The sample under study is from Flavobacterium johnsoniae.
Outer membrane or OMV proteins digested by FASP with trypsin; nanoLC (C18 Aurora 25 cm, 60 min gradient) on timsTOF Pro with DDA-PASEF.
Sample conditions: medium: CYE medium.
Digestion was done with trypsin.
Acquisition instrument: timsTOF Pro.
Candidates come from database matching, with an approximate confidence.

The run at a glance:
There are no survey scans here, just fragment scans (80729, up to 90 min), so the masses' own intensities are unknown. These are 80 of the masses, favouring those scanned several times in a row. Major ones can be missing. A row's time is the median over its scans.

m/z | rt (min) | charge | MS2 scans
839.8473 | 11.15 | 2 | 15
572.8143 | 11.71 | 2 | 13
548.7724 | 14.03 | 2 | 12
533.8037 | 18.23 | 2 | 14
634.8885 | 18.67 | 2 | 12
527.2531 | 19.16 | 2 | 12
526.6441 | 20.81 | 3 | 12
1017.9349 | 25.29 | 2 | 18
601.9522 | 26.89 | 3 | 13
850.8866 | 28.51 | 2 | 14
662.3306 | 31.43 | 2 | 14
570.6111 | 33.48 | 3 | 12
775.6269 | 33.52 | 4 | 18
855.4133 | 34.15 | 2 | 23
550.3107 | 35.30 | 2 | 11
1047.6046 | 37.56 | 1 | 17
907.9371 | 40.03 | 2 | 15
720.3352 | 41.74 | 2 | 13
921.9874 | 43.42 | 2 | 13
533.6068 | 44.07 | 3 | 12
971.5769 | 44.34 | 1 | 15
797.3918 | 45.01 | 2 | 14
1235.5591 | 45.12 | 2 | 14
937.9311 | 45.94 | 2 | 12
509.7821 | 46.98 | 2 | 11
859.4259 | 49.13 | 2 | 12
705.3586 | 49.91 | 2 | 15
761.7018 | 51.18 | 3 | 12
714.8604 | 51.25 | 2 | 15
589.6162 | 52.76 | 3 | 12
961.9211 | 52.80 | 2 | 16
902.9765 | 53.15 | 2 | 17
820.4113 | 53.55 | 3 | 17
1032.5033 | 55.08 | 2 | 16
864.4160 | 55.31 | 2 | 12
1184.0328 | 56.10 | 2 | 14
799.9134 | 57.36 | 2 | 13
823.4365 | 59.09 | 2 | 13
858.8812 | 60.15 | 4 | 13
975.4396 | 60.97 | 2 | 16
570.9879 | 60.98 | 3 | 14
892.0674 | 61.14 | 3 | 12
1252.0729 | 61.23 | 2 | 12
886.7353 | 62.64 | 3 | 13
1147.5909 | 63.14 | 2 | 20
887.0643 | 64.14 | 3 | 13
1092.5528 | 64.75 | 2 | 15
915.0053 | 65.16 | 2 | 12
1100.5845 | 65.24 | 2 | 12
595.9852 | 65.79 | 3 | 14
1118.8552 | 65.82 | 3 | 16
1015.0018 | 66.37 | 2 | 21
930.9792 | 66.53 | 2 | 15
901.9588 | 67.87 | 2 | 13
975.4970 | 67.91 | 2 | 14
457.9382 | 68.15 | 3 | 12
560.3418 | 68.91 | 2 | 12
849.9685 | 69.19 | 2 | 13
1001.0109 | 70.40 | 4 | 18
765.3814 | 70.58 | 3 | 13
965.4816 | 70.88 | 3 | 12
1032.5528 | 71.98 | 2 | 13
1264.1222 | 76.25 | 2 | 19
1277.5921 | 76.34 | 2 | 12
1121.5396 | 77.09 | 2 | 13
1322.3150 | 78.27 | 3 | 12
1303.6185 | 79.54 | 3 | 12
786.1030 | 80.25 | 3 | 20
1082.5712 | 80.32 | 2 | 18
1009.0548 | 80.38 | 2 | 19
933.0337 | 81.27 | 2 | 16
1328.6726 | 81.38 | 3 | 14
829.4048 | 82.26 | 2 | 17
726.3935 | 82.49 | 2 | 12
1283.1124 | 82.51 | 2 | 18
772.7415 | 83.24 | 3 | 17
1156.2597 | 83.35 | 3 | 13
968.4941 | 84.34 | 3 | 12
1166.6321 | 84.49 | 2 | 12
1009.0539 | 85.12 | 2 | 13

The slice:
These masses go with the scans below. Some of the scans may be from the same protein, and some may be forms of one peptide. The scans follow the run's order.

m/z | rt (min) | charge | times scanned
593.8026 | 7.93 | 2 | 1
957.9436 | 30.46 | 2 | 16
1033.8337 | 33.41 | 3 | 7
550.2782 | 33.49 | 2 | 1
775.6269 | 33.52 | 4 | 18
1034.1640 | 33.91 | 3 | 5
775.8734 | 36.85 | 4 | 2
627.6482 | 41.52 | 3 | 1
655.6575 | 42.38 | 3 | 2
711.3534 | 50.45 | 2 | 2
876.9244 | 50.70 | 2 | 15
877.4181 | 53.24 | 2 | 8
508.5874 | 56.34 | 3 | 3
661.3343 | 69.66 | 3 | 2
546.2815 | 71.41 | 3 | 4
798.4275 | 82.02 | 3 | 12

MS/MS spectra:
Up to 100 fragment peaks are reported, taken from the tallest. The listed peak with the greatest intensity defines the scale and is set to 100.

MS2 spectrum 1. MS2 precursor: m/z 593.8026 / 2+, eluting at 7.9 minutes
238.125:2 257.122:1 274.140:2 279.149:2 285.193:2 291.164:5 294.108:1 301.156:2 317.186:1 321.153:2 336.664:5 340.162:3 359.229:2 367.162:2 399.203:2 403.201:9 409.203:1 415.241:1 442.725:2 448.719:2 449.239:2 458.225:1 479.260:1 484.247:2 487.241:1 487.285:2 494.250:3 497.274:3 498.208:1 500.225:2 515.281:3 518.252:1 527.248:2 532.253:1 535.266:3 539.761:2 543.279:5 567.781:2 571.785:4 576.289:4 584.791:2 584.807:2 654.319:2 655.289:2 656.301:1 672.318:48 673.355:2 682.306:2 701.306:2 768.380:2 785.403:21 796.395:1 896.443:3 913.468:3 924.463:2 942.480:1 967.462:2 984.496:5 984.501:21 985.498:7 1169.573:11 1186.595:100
ID: TTAQIHT(-18.01)NYR
Certainty: strong, 85%
Close rivals: none
From: Outer membrane protein beta-barrel domain-containing protein (Fjoh_1311, A5FKD0)
Peak identities:
* 274.140 = b3
* 321.153 = y2-NH3
* 336.664 = y5++
* 448.719 = y7-NH3++
* 484.247 = y8-NH3++
* 487.285 = a5
* 497.274 = b5-H2O
* 498.208 = int HT(-18.01)NY
* 515.281 = b5
* 535.266 = y4
* 543.279 = y9++
* 584.791 = parent-H2O++
* 654.319 = y5-H2O
* 655.289 = y5-NH3
* 672.318 = y5
* 768.380 = y6-NH3
* 785.403 = y6
* 896.443 = y7-NH3
* 913.468 = y7
* 967.462 = y8-NH3
* 984.501 = y8
* 985.498 = y8 isotope
* 1186.595 = parent

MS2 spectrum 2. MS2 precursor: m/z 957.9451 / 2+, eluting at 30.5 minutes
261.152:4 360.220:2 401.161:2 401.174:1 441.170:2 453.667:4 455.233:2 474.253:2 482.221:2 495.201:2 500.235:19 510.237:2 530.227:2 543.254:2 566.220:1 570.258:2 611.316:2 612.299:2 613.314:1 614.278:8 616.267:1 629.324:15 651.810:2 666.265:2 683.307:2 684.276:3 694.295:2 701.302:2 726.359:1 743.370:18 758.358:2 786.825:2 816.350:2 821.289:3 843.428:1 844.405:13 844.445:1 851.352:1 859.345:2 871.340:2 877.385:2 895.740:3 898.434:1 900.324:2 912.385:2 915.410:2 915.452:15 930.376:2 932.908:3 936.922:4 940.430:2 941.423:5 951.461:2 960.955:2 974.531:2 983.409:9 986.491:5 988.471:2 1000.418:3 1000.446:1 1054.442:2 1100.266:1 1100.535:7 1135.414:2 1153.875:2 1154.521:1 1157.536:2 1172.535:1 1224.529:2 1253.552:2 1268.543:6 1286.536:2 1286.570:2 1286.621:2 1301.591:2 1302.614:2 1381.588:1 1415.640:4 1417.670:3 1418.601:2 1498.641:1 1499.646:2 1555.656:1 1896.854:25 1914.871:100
ID: DGLDVNSNNAATNPN(+0.98)GVNK
Certainty: strong, 90%
Close rivals: none
From: Outer membrane protein beta-barrel domain-containing protein (Fjoh_1311, A5FKD0)
Peak identities:
* 261.152 = y2
* 360.220 = y3
* 401.161 = b4
* 482.221 = b5-H2O
* 500.235 = b5
* 612.299 = y6-NH3
* 614.278 = b6
* 629.324 = y6
* 683.307 = b7-H2O
* 684.276 = b7-NH3
* 701.302 = b7
* 743.370 = y7
* 844.405 = y8
* 898.434 = y9-NH3
* 912.385 = b9-NH3
* 915.452 = y9
* 983.409 = b10-NH3
* 986.491 = y10
* 1000.446 = b10
* 1054.442 = b11-NH3
* 1100.535 = y11
* 1154.521 = b12-H2O
* 1172.535 = b12
* 1268.543 = b13-H2O
* 1286.570 = b13
* 1301.591 = y13
* 1415.640 = y14
* 1498.641 = b15
* 1499.646 = b15 isotope
* 1555.656 = b16
* 1914.871 = parent

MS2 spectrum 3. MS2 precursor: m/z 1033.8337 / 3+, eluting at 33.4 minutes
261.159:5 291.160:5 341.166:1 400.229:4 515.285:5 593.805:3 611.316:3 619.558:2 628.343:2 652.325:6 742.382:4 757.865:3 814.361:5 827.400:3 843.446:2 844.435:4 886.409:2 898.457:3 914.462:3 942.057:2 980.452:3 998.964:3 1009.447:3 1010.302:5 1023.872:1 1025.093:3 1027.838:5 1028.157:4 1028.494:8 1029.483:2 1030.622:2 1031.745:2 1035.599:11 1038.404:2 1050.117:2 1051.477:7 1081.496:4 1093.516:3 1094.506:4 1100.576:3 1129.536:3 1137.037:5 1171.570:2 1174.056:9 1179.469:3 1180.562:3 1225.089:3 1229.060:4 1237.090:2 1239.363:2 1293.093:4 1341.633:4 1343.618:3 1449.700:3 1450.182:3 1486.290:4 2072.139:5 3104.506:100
ID: TTAQIHTNYRDGLDVNSNNAATNPNGVNK
Certainty: strong, 90%
Close rivals: none
From: Outer membrane protein beta-barrel domain-containing protein (Fjoh_1311, A5FKD0)
Peak identities:
* 261.159 = y2
* 515.285 = b5
* 593.805 = b10++
* 611.316 = y6-NH3
* 628.343 = y6
* 742.382 = y7
* 843.446 = y8
* 914.462 = y9
* 1027.838 = parent-H2O+++
* 1028.157 = parent-NH3+++
* 1028.494 = parent-NH3+++ isotope
* 1093.516 = b20++
* 1174.056 = y22++
* 1293.093 = y24++
* 1341.633 = b12-NH3

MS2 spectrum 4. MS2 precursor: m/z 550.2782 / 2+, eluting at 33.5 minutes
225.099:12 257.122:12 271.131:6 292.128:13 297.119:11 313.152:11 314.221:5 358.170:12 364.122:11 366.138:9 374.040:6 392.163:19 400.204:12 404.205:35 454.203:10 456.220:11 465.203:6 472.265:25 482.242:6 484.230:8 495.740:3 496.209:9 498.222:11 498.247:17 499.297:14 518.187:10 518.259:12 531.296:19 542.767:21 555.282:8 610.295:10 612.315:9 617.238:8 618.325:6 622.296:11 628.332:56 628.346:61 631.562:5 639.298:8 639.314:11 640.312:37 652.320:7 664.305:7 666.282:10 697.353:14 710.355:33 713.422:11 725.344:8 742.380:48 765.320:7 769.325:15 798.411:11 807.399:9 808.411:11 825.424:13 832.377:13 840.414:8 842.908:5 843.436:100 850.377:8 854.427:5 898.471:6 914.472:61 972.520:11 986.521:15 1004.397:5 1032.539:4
Against scan 3, this peptide measures about 1999.94 Da lighter. Recurring here: scan 3's y6, y7, y8 and y9.
ID: NAATNPNGVNK
Certainty: very strong, 99%
Close rivals: none
From: Outer membrane protein beta-barrel domain-containing protein (Fjoh_1311, A5FKD0)
Peak identities:
* 257.122 = b3
* 313.152 = int TNP
* 358.170 = b4
* 454.203 = b5-H2O
* 531.296 = y5
* 628.346 = y6
* 666.282 = b7-NH3
* 725.344 = y7-NH3
* 742.380 = y7
* 825.424 = y8-H2O
* 843.436 = y8
* 914.472 = y9

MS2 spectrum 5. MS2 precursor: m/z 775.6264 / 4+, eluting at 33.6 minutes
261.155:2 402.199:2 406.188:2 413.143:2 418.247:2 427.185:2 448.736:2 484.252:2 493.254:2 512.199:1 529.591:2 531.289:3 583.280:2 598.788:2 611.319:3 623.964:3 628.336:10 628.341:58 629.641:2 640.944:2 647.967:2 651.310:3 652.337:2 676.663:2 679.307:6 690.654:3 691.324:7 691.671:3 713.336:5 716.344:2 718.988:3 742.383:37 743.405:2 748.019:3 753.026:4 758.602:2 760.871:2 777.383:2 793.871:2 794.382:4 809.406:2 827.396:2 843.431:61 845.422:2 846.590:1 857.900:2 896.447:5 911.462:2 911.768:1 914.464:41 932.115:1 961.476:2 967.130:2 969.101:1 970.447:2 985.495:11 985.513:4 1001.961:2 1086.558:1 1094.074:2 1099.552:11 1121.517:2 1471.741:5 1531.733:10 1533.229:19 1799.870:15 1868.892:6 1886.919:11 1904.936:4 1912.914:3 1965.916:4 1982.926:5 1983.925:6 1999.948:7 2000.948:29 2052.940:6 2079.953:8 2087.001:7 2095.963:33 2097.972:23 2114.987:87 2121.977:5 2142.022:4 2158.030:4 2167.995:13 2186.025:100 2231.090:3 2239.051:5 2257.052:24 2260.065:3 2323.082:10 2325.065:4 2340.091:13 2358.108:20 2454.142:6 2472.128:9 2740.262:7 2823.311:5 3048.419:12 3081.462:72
Same neutral mass as scan 3, at another charge and at about the same time. Shared peaks include that scan's y2, y6, y7, y8 and y9.
ID: TTAQIHTNYRDGLDVNSNNAATNPNGVNK
Certainty: very strong, 99%
Close rivals: none
From: Outer membrane protein beta-barrel domain-containing protein (Fjoh_1311, A5FKD0)
Peak identities:
* 261.155 = y2
* 402.199 = b4
* 448.736 = y9-H2O++
* 484.252 = y10-H2O++
* 493.254 = y10++
* 529.591 = b14+++
* 531.289 = y5
* 598.788 = y12-NH3++
* 611.319 = y6-NH3
* 628.341 = y6
* 629.641 = b17+++
* 651.310 = b11++
* 652.337 = b6
* 742.383 = y7
* 753.026 = b21+++
* 793.871 = b14++
* 843.431 = y8
* 896.447 = y9-H2O
* 914.464 = y9
* 985.513 = y10
* 1099.552 = y11
* 1471.741 = b13
* 1799.870 = b16
* 1868.892 = b17-H2O
* 1886.919 = b17
* 1982.926 = b18-H2O
* 1983.925 = b18-NH3
* 2000.948 = b18
* 2052.940 = y20-NH3
* 2087.001 = a19
* 2097.972 = b19-NH3
* 2114.987 = b19
* 2158.030 = a20
* 2167.995 = b20-H2O
* 2186.025 = b20
* 2239.051 = b21-H2O
* 2257.052 = b21
* 2340.091 = b22-H2O
* 2358.108 = b22
* 2454.142 = b23-H2O
* 2472.128 = b23
* 2740.262 = b26

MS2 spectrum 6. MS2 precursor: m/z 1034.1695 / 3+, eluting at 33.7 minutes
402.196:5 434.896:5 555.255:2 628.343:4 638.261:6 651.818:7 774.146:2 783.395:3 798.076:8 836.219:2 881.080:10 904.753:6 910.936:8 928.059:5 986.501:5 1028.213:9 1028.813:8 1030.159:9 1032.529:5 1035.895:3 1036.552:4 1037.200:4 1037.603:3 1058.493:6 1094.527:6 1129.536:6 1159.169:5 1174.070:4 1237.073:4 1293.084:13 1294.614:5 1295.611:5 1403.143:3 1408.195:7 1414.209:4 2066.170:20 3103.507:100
ID: TTAQIHTN(+0.98)YRDGLDVNSNNAATNPNGVNK
Certainty: very weak, 15%
Close rivals: TTAQ(+0.98)IHTNYRDGLDVNSNNAATNPNGVNK, very weak, 10%; TTAQIHTNYRDGLDVNSNN(+0.98)AATNPNGVNK, very weak, 10%; TTAQIHTNYRDGLDVN(+0.98)SNNAATNPNGVNK, very weak, 5%
Same sequence; the site is what is uncertain.
From: Outer membrane protein beta-barrel domain-containing protein (Fjoh_1311, A5FKD0), if the peptide is right
Peak identities, taking the likeliest candidate:
* 402.196 = b4
* 628.343 = y6
* 651.818 = b11++
* 1058.493 = b19++
* 1129.536 = b21++
* 1237.073 = b23++

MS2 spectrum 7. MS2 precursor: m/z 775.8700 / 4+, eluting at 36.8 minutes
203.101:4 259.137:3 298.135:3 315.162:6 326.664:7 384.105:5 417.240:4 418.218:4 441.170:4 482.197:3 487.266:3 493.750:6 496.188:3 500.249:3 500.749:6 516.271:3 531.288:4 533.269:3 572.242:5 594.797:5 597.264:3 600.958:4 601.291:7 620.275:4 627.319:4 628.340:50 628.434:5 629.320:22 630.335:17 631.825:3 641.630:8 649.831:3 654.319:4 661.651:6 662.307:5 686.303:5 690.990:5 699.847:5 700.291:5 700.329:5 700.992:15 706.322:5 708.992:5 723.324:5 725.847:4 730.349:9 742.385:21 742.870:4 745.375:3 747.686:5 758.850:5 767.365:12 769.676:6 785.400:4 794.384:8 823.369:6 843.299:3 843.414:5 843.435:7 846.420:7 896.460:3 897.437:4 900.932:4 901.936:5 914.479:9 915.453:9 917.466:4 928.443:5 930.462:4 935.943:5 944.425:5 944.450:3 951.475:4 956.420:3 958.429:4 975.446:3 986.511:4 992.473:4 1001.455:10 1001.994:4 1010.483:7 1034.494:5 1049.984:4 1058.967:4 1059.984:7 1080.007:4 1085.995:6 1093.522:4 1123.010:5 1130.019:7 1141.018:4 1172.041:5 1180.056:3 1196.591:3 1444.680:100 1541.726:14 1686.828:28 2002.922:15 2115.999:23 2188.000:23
Against scan 3, this peptide measures about 0.97 Da heavier. Shared peaks include that scan's y6, y7, y8 and y9.
ID: TTAQ(+0.98)IHTNYRDGLDVNSNNAATNPNGVNK
Certainty: moderate, 75%
Close rivals: TTAQIHTN(+0.98)YRDGLDVNSNNAATNPNGVNK, very weak, 15%
Same sequence; the site is what is uncertain.
From: Outer membrane protein beta-barrel domain-containing protein (Fjoh_1311, A5FKD0)
Peak identities, taking the likeliest candidate:
* 203.101 = b2
* 417.240 = y4
* 516.271 = b5
* 531.288 = y5
* 600.958 = b16+++
* 601.291 = b16+++ isotope
* 628.340 = y6
* 742.385 = y7
* 794.384 = b14++
* 843.435 = y8
* 896.460 = y9-H2O
* 897.437 = y9-NH3
* 900.932 = b16++
* 914.479 = y9
* 935.943 = b17-NH3++
* 944.450 = b17++
* 992.473 = b18-H2O++
* 1001.455 = b18++
* 1049.984 = b19-NH3++
* 1180.056 = b22++
* 1686.828 = b15
* 2115.999 = b19

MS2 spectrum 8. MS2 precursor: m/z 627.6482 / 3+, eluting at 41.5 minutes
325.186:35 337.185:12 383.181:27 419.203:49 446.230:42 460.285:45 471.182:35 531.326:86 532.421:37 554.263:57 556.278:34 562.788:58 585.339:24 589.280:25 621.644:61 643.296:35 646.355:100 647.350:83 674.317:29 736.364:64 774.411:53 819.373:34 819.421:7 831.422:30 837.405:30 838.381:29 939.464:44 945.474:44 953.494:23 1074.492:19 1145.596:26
ID: KETTEFTVNGQDALATR
Certainty: very strong, 99%
Close rivals: none
From: Outer membrane protein beta-barrel domain-containing protein (Fjoh_1311, A5FKD0)
Peak identities:
* 419.203 = b7++
* 460.285 = y4
* 531.326 = y5
* 554.263 = b10++
* 589.280 = b5
* 621.644 = parent-H2O+++
* 646.355 = y6
* 736.364 = b6
* 774.411 = y7
* 819.373 = b7-H2O
* 831.422 = y8
* 837.405 = b7
* 945.474 = y9
* 1145.596 = y11

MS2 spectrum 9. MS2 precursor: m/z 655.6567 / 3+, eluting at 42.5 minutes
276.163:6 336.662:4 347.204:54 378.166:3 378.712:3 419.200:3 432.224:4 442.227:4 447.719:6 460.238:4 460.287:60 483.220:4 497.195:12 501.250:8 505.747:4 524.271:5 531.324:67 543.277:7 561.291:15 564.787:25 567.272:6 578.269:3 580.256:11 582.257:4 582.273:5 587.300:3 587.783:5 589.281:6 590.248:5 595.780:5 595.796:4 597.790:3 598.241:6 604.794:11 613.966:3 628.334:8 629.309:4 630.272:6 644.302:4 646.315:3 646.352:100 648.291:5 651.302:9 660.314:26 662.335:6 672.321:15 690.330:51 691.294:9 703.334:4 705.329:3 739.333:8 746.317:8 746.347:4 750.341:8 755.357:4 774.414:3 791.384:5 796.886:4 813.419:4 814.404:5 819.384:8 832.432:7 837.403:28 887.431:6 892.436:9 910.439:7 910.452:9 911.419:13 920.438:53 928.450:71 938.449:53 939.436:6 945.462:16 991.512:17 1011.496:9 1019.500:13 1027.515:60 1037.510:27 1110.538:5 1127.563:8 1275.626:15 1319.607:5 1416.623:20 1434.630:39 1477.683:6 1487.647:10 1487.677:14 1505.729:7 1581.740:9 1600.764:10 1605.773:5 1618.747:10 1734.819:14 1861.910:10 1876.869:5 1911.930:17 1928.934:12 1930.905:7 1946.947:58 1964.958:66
Relative to scan 8, this peptide measures about 84.03 Da heavier. Recurring here: that scan's y4, y5, y6 and y7.
ID: TKETTEFTVN(-17.03)GQDALATR
Certainty: weak, 55%
Close rivals: TKETTEFTVNGQ(-17.03)DALATR, very weak, 20%
Same sequence; the site is what is uncertain.
From: Outer membrane protein beta-barrel domain-containing protein (Fjoh_1311, A5FKD0), if the peptide is right
Peak identities, taking the likeliest candidate:
* 276.163 = y2
* 336.662 = b6-H2O++
* 347.204 = y3
* 378.166 = int TEF
* 419.200 = b7++
* 442.227 = b4-H2O
* 460.238 = b4
* 460.287 = y4
* 505.747 = y10-NH3++
* 531.324 = y5
* 543.277 = b5-H2O
* 561.291 = b5
* 564.787 = y11++
* 628.334 = y6-H2O
* 629.309 = y12-H2O++
* 646.352 = y6
* 651.302 = b12-H2O++
* 660.314 = b12++
* 662.335 = a6
* 672.321 = b6-H2O
* 690.330 = b6
* 774.414 = y7
* 813.419 = y8-H2O
* 814.404 = y8-NH3
* 819.384 = b7-H2O
* 837.403 = b7
* 910.439 = y9-H2O
* 910.452 = a8
* 911.419 = y9-NH3
* 920.438 = b8-H2O
* 928.450 = y9
* 938.449 = b8
* 1019.500 = b9-H2O
* 1027.515 = y10
* 1037.510 = b9
* 1110.538 = y11-H2O
* 1275.626 = y12
* 1319.607 = b12
* 1416.623 = b13-H2O
* 1434.630 = b13
* 1487.677 = b14-H2O
* 1505.729 = y14
* 1600.764 = b15-H2O
* 1618.747 = b15
* 1964.958 = parent

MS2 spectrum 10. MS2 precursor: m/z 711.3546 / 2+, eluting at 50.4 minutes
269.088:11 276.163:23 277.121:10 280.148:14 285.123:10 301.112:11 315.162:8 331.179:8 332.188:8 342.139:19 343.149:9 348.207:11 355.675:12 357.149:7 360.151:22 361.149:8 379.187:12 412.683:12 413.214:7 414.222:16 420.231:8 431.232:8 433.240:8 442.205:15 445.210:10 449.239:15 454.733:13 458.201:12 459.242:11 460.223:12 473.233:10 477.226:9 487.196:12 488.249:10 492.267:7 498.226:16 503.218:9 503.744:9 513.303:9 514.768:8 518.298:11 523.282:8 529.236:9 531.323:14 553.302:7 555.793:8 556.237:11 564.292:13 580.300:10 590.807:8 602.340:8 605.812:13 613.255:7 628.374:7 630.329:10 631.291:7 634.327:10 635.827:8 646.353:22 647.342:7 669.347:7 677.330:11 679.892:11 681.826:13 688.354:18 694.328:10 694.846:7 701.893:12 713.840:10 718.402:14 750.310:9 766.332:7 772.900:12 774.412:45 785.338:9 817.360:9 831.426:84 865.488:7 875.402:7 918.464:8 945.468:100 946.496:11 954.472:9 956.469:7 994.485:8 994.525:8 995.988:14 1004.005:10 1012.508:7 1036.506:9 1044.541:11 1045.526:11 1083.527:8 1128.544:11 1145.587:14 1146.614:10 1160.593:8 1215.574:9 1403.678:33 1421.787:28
Compared with scan 8, the neutral mass is about 459.23 Da lighter. Shared peaks include that scan's y5, y6, y7, y8, y9 and y11.
ID: EFTVNGQDALATR
Certainty: very strong, 99%
Close rivals: none
From: Outer membrane protein beta-barrel domain-containing protein (Fjoh_1311, A5FKD0)
Peak identities:
* 276.163 = y2
* 277.121 = b2
* 301.112 = int GQD
* 315.162 = y6-NH3++
* 360.151 = b3-H2O
* 449.239 = a4
* 473.233 = y9++
* 477.226 = b4
* 531.323 = y5
* 564.292 = y11-H2O++
* 646.353 = y6
* 774.412 = y7
* 831.426 = y8
* 945.468 = y9
* 1044.541 = y10
* 1128.544 = b11-H2O
* 1145.587 = y11

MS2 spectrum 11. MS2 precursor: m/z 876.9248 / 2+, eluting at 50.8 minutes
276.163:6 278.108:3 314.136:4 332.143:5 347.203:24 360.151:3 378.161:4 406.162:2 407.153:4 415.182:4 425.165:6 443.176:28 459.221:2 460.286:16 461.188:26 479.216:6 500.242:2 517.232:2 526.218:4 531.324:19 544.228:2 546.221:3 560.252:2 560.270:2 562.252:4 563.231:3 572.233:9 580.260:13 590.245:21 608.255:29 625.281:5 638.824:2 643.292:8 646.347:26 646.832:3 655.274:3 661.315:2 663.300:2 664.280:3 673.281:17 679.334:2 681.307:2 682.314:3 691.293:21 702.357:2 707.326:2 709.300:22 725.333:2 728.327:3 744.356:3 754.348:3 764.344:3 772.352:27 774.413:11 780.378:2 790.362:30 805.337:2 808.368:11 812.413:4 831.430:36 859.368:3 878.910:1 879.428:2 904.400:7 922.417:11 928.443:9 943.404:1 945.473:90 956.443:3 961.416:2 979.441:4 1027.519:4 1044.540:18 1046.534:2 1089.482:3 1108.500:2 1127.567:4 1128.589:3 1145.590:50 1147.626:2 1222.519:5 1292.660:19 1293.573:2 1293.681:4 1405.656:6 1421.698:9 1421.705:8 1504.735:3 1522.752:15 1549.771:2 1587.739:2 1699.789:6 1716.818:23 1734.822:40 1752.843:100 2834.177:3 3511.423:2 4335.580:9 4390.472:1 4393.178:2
Against scan 8, the neutral mass is about 128.09 Da lighter. The peaks in common include that scan's y4, y5, y6, y7, y8, y9 and y11. Shifted by that mass: that scan's b5 to 461.188 (b4 here), b7 to 709.300 (b6 here).
ID: ETTEFTVNGQDALATR
Certainty: very strong, 99%
Close rivals: none
From: Outer membrane protein beta-barrel domain-containing protein (Fjoh_1311, A5FKD0)
Peak identities:
* 276.163 = y2
* 314.136 = b3-H2O
* 332.143 = b3
* 347.203 = y3
* 443.176 = b4-H2O
* 460.286 = y4
* 461.188 = b4
* 479.216 = int TTEF
* 531.324 = y5
* 580.260 = a5
* 590.245 = b5-H2O
* 608.255 = b5
* 646.347 = y6
* 646.832 = y12++
* 681.307 = a6
* 691.293 = b6-H2O
* 702.357 = y13-H2O++
* 709.300 = b6
* 774.413 = y7
* 780.378 = a7
* 790.362 = b7-H2O
* 808.368 = b7
* 812.413 = y15++
* 831.430 = y8
* 904.400 = b8-H2O
* 922.417 = b8
* 928.443 = y9-NH3
* 945.473 = y9
* 961.416 = b9-H2O
* 979.441 = b9
* 1027.519 = y10-NH3
* 1044.540 = y10
* 1089.482 = b10-H2O
* 1127.567 = y11-H2O
* 1145.590 = y11
* 1222.519 = b11
* 1292.660 = y12
* 1293.573 = b12
* 1421.705 = y13
* 1504.735 = y14-H2O
* 1522.752 = y14
* 1752.843 = parent

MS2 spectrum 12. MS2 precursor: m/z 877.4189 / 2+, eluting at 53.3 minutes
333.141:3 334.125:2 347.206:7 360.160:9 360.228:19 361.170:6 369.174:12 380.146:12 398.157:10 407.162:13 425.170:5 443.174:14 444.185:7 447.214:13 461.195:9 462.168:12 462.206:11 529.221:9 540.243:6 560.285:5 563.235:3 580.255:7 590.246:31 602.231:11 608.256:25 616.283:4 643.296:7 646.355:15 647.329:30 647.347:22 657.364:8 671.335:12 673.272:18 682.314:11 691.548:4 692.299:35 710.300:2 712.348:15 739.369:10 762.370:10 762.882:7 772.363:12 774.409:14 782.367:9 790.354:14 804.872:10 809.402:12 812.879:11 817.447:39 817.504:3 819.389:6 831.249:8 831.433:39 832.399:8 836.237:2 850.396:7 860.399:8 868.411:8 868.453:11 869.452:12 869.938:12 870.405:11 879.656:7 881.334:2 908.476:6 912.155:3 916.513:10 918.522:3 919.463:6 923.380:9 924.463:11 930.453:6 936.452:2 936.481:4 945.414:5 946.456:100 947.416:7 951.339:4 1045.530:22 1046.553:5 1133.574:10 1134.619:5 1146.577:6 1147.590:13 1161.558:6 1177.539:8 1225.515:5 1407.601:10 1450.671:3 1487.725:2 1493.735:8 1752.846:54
Relative to scan 11, this peptide measures about 0.99 Da heavier. The peaks in common include that scan's b4, b5, y3, y6, y7 and y8. Moved by the same mass, divided by the ion's charge: that scan's y9 to 946.456, y10 to 1045.530, y11 to 1146.577, y12++ to 647.329.
ID: ETTEFTVN(+0.98)GQDALATR
Certainty: very strong, 99%
Close rivals: none
From: Outer membrane protein beta-barrel domain-containing protein (Fjoh_1311, A5FKD0)
Peak identities:
* 347.206 = y3
* 443.174 = b4-H2O
* 461.195 = b4
* 590.246 = b5-H2O
* 608.256 = b5
* 646.355 = y6
* 647.329 = y12++
* 762.370 = y14++
* 774.409 = y7
* 790.354 = b7-H2O
* 812.879 = y15++
* 831.433 = y8
* 868.411 = parent-H2O++
* 946.456 = y9
* 1045.530 = y10
* 1146.577 = y11
* 1407.601 = b13

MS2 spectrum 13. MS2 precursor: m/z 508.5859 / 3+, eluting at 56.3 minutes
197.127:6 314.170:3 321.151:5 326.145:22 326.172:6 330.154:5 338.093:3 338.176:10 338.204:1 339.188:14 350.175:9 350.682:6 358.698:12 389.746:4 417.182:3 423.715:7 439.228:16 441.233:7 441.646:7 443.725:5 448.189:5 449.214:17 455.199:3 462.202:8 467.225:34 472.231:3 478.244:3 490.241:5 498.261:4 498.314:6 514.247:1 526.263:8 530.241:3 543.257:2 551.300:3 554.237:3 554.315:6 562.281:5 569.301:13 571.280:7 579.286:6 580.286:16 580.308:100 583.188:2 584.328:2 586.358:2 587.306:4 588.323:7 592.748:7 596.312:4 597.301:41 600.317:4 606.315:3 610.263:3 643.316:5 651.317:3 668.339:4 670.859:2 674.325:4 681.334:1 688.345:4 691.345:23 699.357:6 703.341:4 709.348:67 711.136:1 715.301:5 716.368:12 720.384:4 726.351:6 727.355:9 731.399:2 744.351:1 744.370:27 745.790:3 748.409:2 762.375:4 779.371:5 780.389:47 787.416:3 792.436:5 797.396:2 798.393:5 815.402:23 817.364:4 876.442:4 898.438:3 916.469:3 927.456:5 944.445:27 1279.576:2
ID: TSHLSAFAELEYR
Certainty: very strong, 99%
Close rivals: none
From: Outer membrane protein beta-barrel domain-containing protein (Fjoh_1311, A5FKD0)
Peak identities:
* 314.170 = int AEL
* 321.151 = y2-NH3
* 326.145 = b3
* 338.176 = y2
* 439.228 = b4
* 449.214 = y3-H2O
* 467.225 = y3
* 526.263 = b5
* 543.257 = y9++
* 569.301 = a6
* 579.286 = b6-H2O
* 580.308 = y4
* 597.301 = b6
* 668.339 = y11++
* 691.345 = y5-H2O
* 703.341 = y12-NH3++
* 709.348 = y5
* 716.368 = a7
* 726.351 = b7-H2O
* 744.370 = b7
* 762.375 = y6-H2O
* 780.389 = y6
* 797.396 = b8-H2O
* 815.402 = b8
* 927.456 = y7
* 944.445 = b9

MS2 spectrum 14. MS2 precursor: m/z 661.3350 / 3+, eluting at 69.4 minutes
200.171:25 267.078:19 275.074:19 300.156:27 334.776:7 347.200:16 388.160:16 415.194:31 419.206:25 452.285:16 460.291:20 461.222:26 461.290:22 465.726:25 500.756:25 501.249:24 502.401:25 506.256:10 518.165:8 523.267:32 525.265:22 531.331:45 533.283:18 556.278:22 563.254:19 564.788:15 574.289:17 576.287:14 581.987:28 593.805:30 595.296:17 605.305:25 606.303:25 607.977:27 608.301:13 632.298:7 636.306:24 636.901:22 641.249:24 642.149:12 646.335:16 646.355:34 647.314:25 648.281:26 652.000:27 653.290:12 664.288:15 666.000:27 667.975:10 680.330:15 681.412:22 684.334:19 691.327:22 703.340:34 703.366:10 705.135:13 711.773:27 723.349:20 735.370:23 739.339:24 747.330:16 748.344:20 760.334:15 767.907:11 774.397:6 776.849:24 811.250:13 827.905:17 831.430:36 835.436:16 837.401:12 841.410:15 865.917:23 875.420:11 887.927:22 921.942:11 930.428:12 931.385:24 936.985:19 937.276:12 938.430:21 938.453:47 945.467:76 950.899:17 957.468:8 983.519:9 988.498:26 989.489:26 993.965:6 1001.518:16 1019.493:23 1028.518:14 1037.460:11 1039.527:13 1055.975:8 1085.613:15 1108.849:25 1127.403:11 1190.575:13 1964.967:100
Relative to scan 8, this peptide measures about 101.06 Da heavier. Shared peaks include that scan's y4, y5, y6, y8 and y9. Moved by the same mass: scan 8's b7 to 938.453 (b8 here).
ID: TKETTEFTVNGQDALATR
Certainty: very strong, 99%
Close rivals: none
From: Outer membrane protein beta-barrel domain-containing protein (Fjoh_1311, A5FKD0)
Peak identities:
* 347.200 = y3
* 419.206 = b7++
* 460.291 = y4
* 461.222 = b8-NH3++
* 531.331 = y5
* 564.788 = y11-NH3++
* 576.287 = b10++
* 646.355 = y6
* 831.430 = y8
* 837.401 = b7
* 938.453 = b8
* 945.467 = y9
* 1019.493 = b9-H2O
* 1190.575 = b11-H2O

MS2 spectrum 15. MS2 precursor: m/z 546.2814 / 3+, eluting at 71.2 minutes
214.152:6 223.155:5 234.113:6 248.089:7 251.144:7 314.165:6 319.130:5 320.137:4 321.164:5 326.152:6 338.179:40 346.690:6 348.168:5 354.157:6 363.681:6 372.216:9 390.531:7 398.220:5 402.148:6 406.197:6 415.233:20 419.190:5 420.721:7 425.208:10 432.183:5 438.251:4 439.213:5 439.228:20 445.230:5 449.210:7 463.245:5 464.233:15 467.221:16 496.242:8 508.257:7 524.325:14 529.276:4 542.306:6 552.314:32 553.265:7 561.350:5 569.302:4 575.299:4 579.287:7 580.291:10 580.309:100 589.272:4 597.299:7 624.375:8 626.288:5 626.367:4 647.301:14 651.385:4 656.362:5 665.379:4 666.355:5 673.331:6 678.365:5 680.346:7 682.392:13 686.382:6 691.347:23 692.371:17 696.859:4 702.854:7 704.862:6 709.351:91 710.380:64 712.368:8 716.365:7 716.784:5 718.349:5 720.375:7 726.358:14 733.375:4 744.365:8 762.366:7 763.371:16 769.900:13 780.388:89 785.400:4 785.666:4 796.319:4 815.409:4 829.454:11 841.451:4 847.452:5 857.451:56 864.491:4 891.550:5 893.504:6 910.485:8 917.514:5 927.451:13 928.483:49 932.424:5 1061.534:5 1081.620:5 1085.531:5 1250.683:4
Compared with scan 13, this peptide measures about 113.09 Da heavier. Recurring here: scan 13's y2, y3, y4, y5, y6 and y7. Shifted by that mass: that scan's b3 to 439.228 (b4 here), b4 to 552.314 (b5 here), b6 to 710.380 (b7 here), b7 to 857.451 (b8 here), b8 to 928.483 (b9 here).
ID: LTSHLSAFAELEYR
Certainty: very strong, 99%
Close rivals: none
From: Outer membrane protein beta-barrel domain-containing protein (Fjoh_1311, A5FKD0)
Peak identities:
* 234.113 = y3++
* 338.179 = y2
* 346.690 = b7-H2O++
* 406.197 = int LEY
* 419.190 = int AFAE
* 439.228 = b4
* 449.210 = y3-H2O
* 464.233 = y7++
* 467.221 = y3
* 529.276 = b10++
* 552.314 = b5
* 580.309 = y4
* 691.347 = y5-H2O
* 692.371 = b7-H2O
* 702.854 = y12-H2O++
* 709.351 = y5
* 710.380 = b7
* 762.366 = y13++
* 763.371 = y6-NH3
* 780.388 = y6
* 829.454 = a8
* 857.451 = b8
* 910.485 = b9-H2O
* 927.451 = y7
* 928.483 = b9
* 1085.531 = y9

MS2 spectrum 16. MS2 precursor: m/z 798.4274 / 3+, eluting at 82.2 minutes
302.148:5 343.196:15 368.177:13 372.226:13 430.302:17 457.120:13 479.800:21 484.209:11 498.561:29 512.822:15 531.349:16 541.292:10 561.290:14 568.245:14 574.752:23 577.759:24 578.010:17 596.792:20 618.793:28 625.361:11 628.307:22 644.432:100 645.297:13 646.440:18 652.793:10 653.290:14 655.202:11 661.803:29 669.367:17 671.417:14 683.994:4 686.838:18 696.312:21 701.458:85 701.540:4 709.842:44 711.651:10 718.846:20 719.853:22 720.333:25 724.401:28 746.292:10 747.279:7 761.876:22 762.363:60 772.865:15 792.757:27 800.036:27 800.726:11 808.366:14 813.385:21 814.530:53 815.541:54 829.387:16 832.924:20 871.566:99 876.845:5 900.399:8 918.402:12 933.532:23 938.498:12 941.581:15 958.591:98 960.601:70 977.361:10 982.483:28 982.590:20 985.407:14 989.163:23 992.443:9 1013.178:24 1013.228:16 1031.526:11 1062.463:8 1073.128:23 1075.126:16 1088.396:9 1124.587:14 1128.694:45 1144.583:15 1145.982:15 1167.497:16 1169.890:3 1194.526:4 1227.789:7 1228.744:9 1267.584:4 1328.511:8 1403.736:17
ID: DKPMDELSSYVGISGLGLTLGLK
Certainty: weak, 50%
Close rivals: DKPMDELSSYVGISGLGLTLGIK, weak, 50%
These differ only by I and L, which have the same mass.
From: Outer membrane protein beta-barrel domain-containing protein (Fjoh_1311, A5FKD0)
Peak identities, taking the likeliest candidate:
* 430.302 = y4
* 479.800 = y10++
* 531.349 = y5
* 574.752 = b10-H2O++
* 644.432 = y6
* 652.793 = b12-H2O++
* 653.290 = b12-NH3++
* 661.803 = b12++
* 701.458 = y7
* 709.842 = b13-NH3++
* 792.757 = parent-NH3+++
* 814.530 = y8
* 829.387 = b7
* 871.566 = y9
* 941.581 = y10-NH3
* 958.591 = y10
* 982.483 = b19++
* 1128.694 = y12
* 1227.789 = y13

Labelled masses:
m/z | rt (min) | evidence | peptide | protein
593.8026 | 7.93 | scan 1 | TTAQIHT(-18.01)NYR | Outer membrane protein beta-barrel domain-containing protein (A5FKD0)
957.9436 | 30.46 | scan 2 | DGLDVNSNNAATNPN(+0.98)GVNK | Outer membrane protein beta-barrel domain-containing protein (A5FKD0)
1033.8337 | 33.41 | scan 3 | TTAQIHTNYRDGLDVNSNNAATNPNGVNK | Outer membrane protein beta-barrel domain-containing protein (A5FKD0)
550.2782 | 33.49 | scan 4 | NAATNPNGVNK | Outer membrane protein beta-barrel domain-containing protein (A5FKD0)
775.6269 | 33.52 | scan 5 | TTAQIHTNYRDGLDVNSNNAATNPNGVNK | Outer membrane protein beta-barrel domain-containing protein (A5FKD0)
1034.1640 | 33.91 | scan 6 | TTAQIHTN(+0.98)YRDGLDVNSNNAATNPNGVNK (only a guess) | Outer membrane protein beta-barrel domain-containing protein (A5FKD0), if the peptide is right
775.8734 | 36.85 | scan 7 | TTAQ(+0.98)IHTNYRDGLDVNSNNAATNPNGVNK (site uncertain) | Outer membrane protein beta-barrel domain-containing protein (A5FKD0)
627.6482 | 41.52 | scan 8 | KETTEFTVNGQDALATR | Outer membrane protein beta-barrel domain-containing protein (A5FKD0)
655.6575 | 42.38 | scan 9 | TKETTEFTVN(-17.03)GQDALATR (uncertain) | Outer membrane protein beta-barrel domain-containing protein (A5FKD0), if the peptide is right
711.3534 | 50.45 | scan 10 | EFTVNGQDALATR | Outer membrane protein beta-barrel domain-containing protein (A5FKD0)
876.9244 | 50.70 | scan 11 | ETTEFTVNGQDALATR | Outer membrane protein beta-barrel domain-containing protein (A5FKD0)
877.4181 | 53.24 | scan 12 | ETTEFTVN(+0.98)GQDALATR | Outer membrane protein beta-barrel domain-containing protein (A5FKD0)
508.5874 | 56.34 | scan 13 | TSHLSAFAELEYR | Outer membrane protein beta-barrel domain-containing protein (A5FKD0)
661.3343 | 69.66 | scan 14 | TKETTEFTVNGQDALATR | Outer membrane protein beta-barrel domain-containing protein (A5FKD0)
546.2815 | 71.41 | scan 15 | LTSHLSAFAELEYR | Outer membrane protein beta-barrel domain-containing protein (A5FKD0)
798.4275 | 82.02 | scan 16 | DKPMDELSSYVGISGLGLTLGLK (I or L uncertain) | Outer membrane protein beta-barrel domain-containing protein (A5FKD0)

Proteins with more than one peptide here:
- Scans 1, 2, 3, 4, 5, 7, 8, 10, 11, 12, 13, 14, 15 and 16: 11 peptides of Outer membrane protein beta-barrel domain-containing protein (Fjoh_1311, A5FKD0). These scans cover residues 215-228 and 236-305 of its 308 residues. Scans 6 and 9 may belong here too.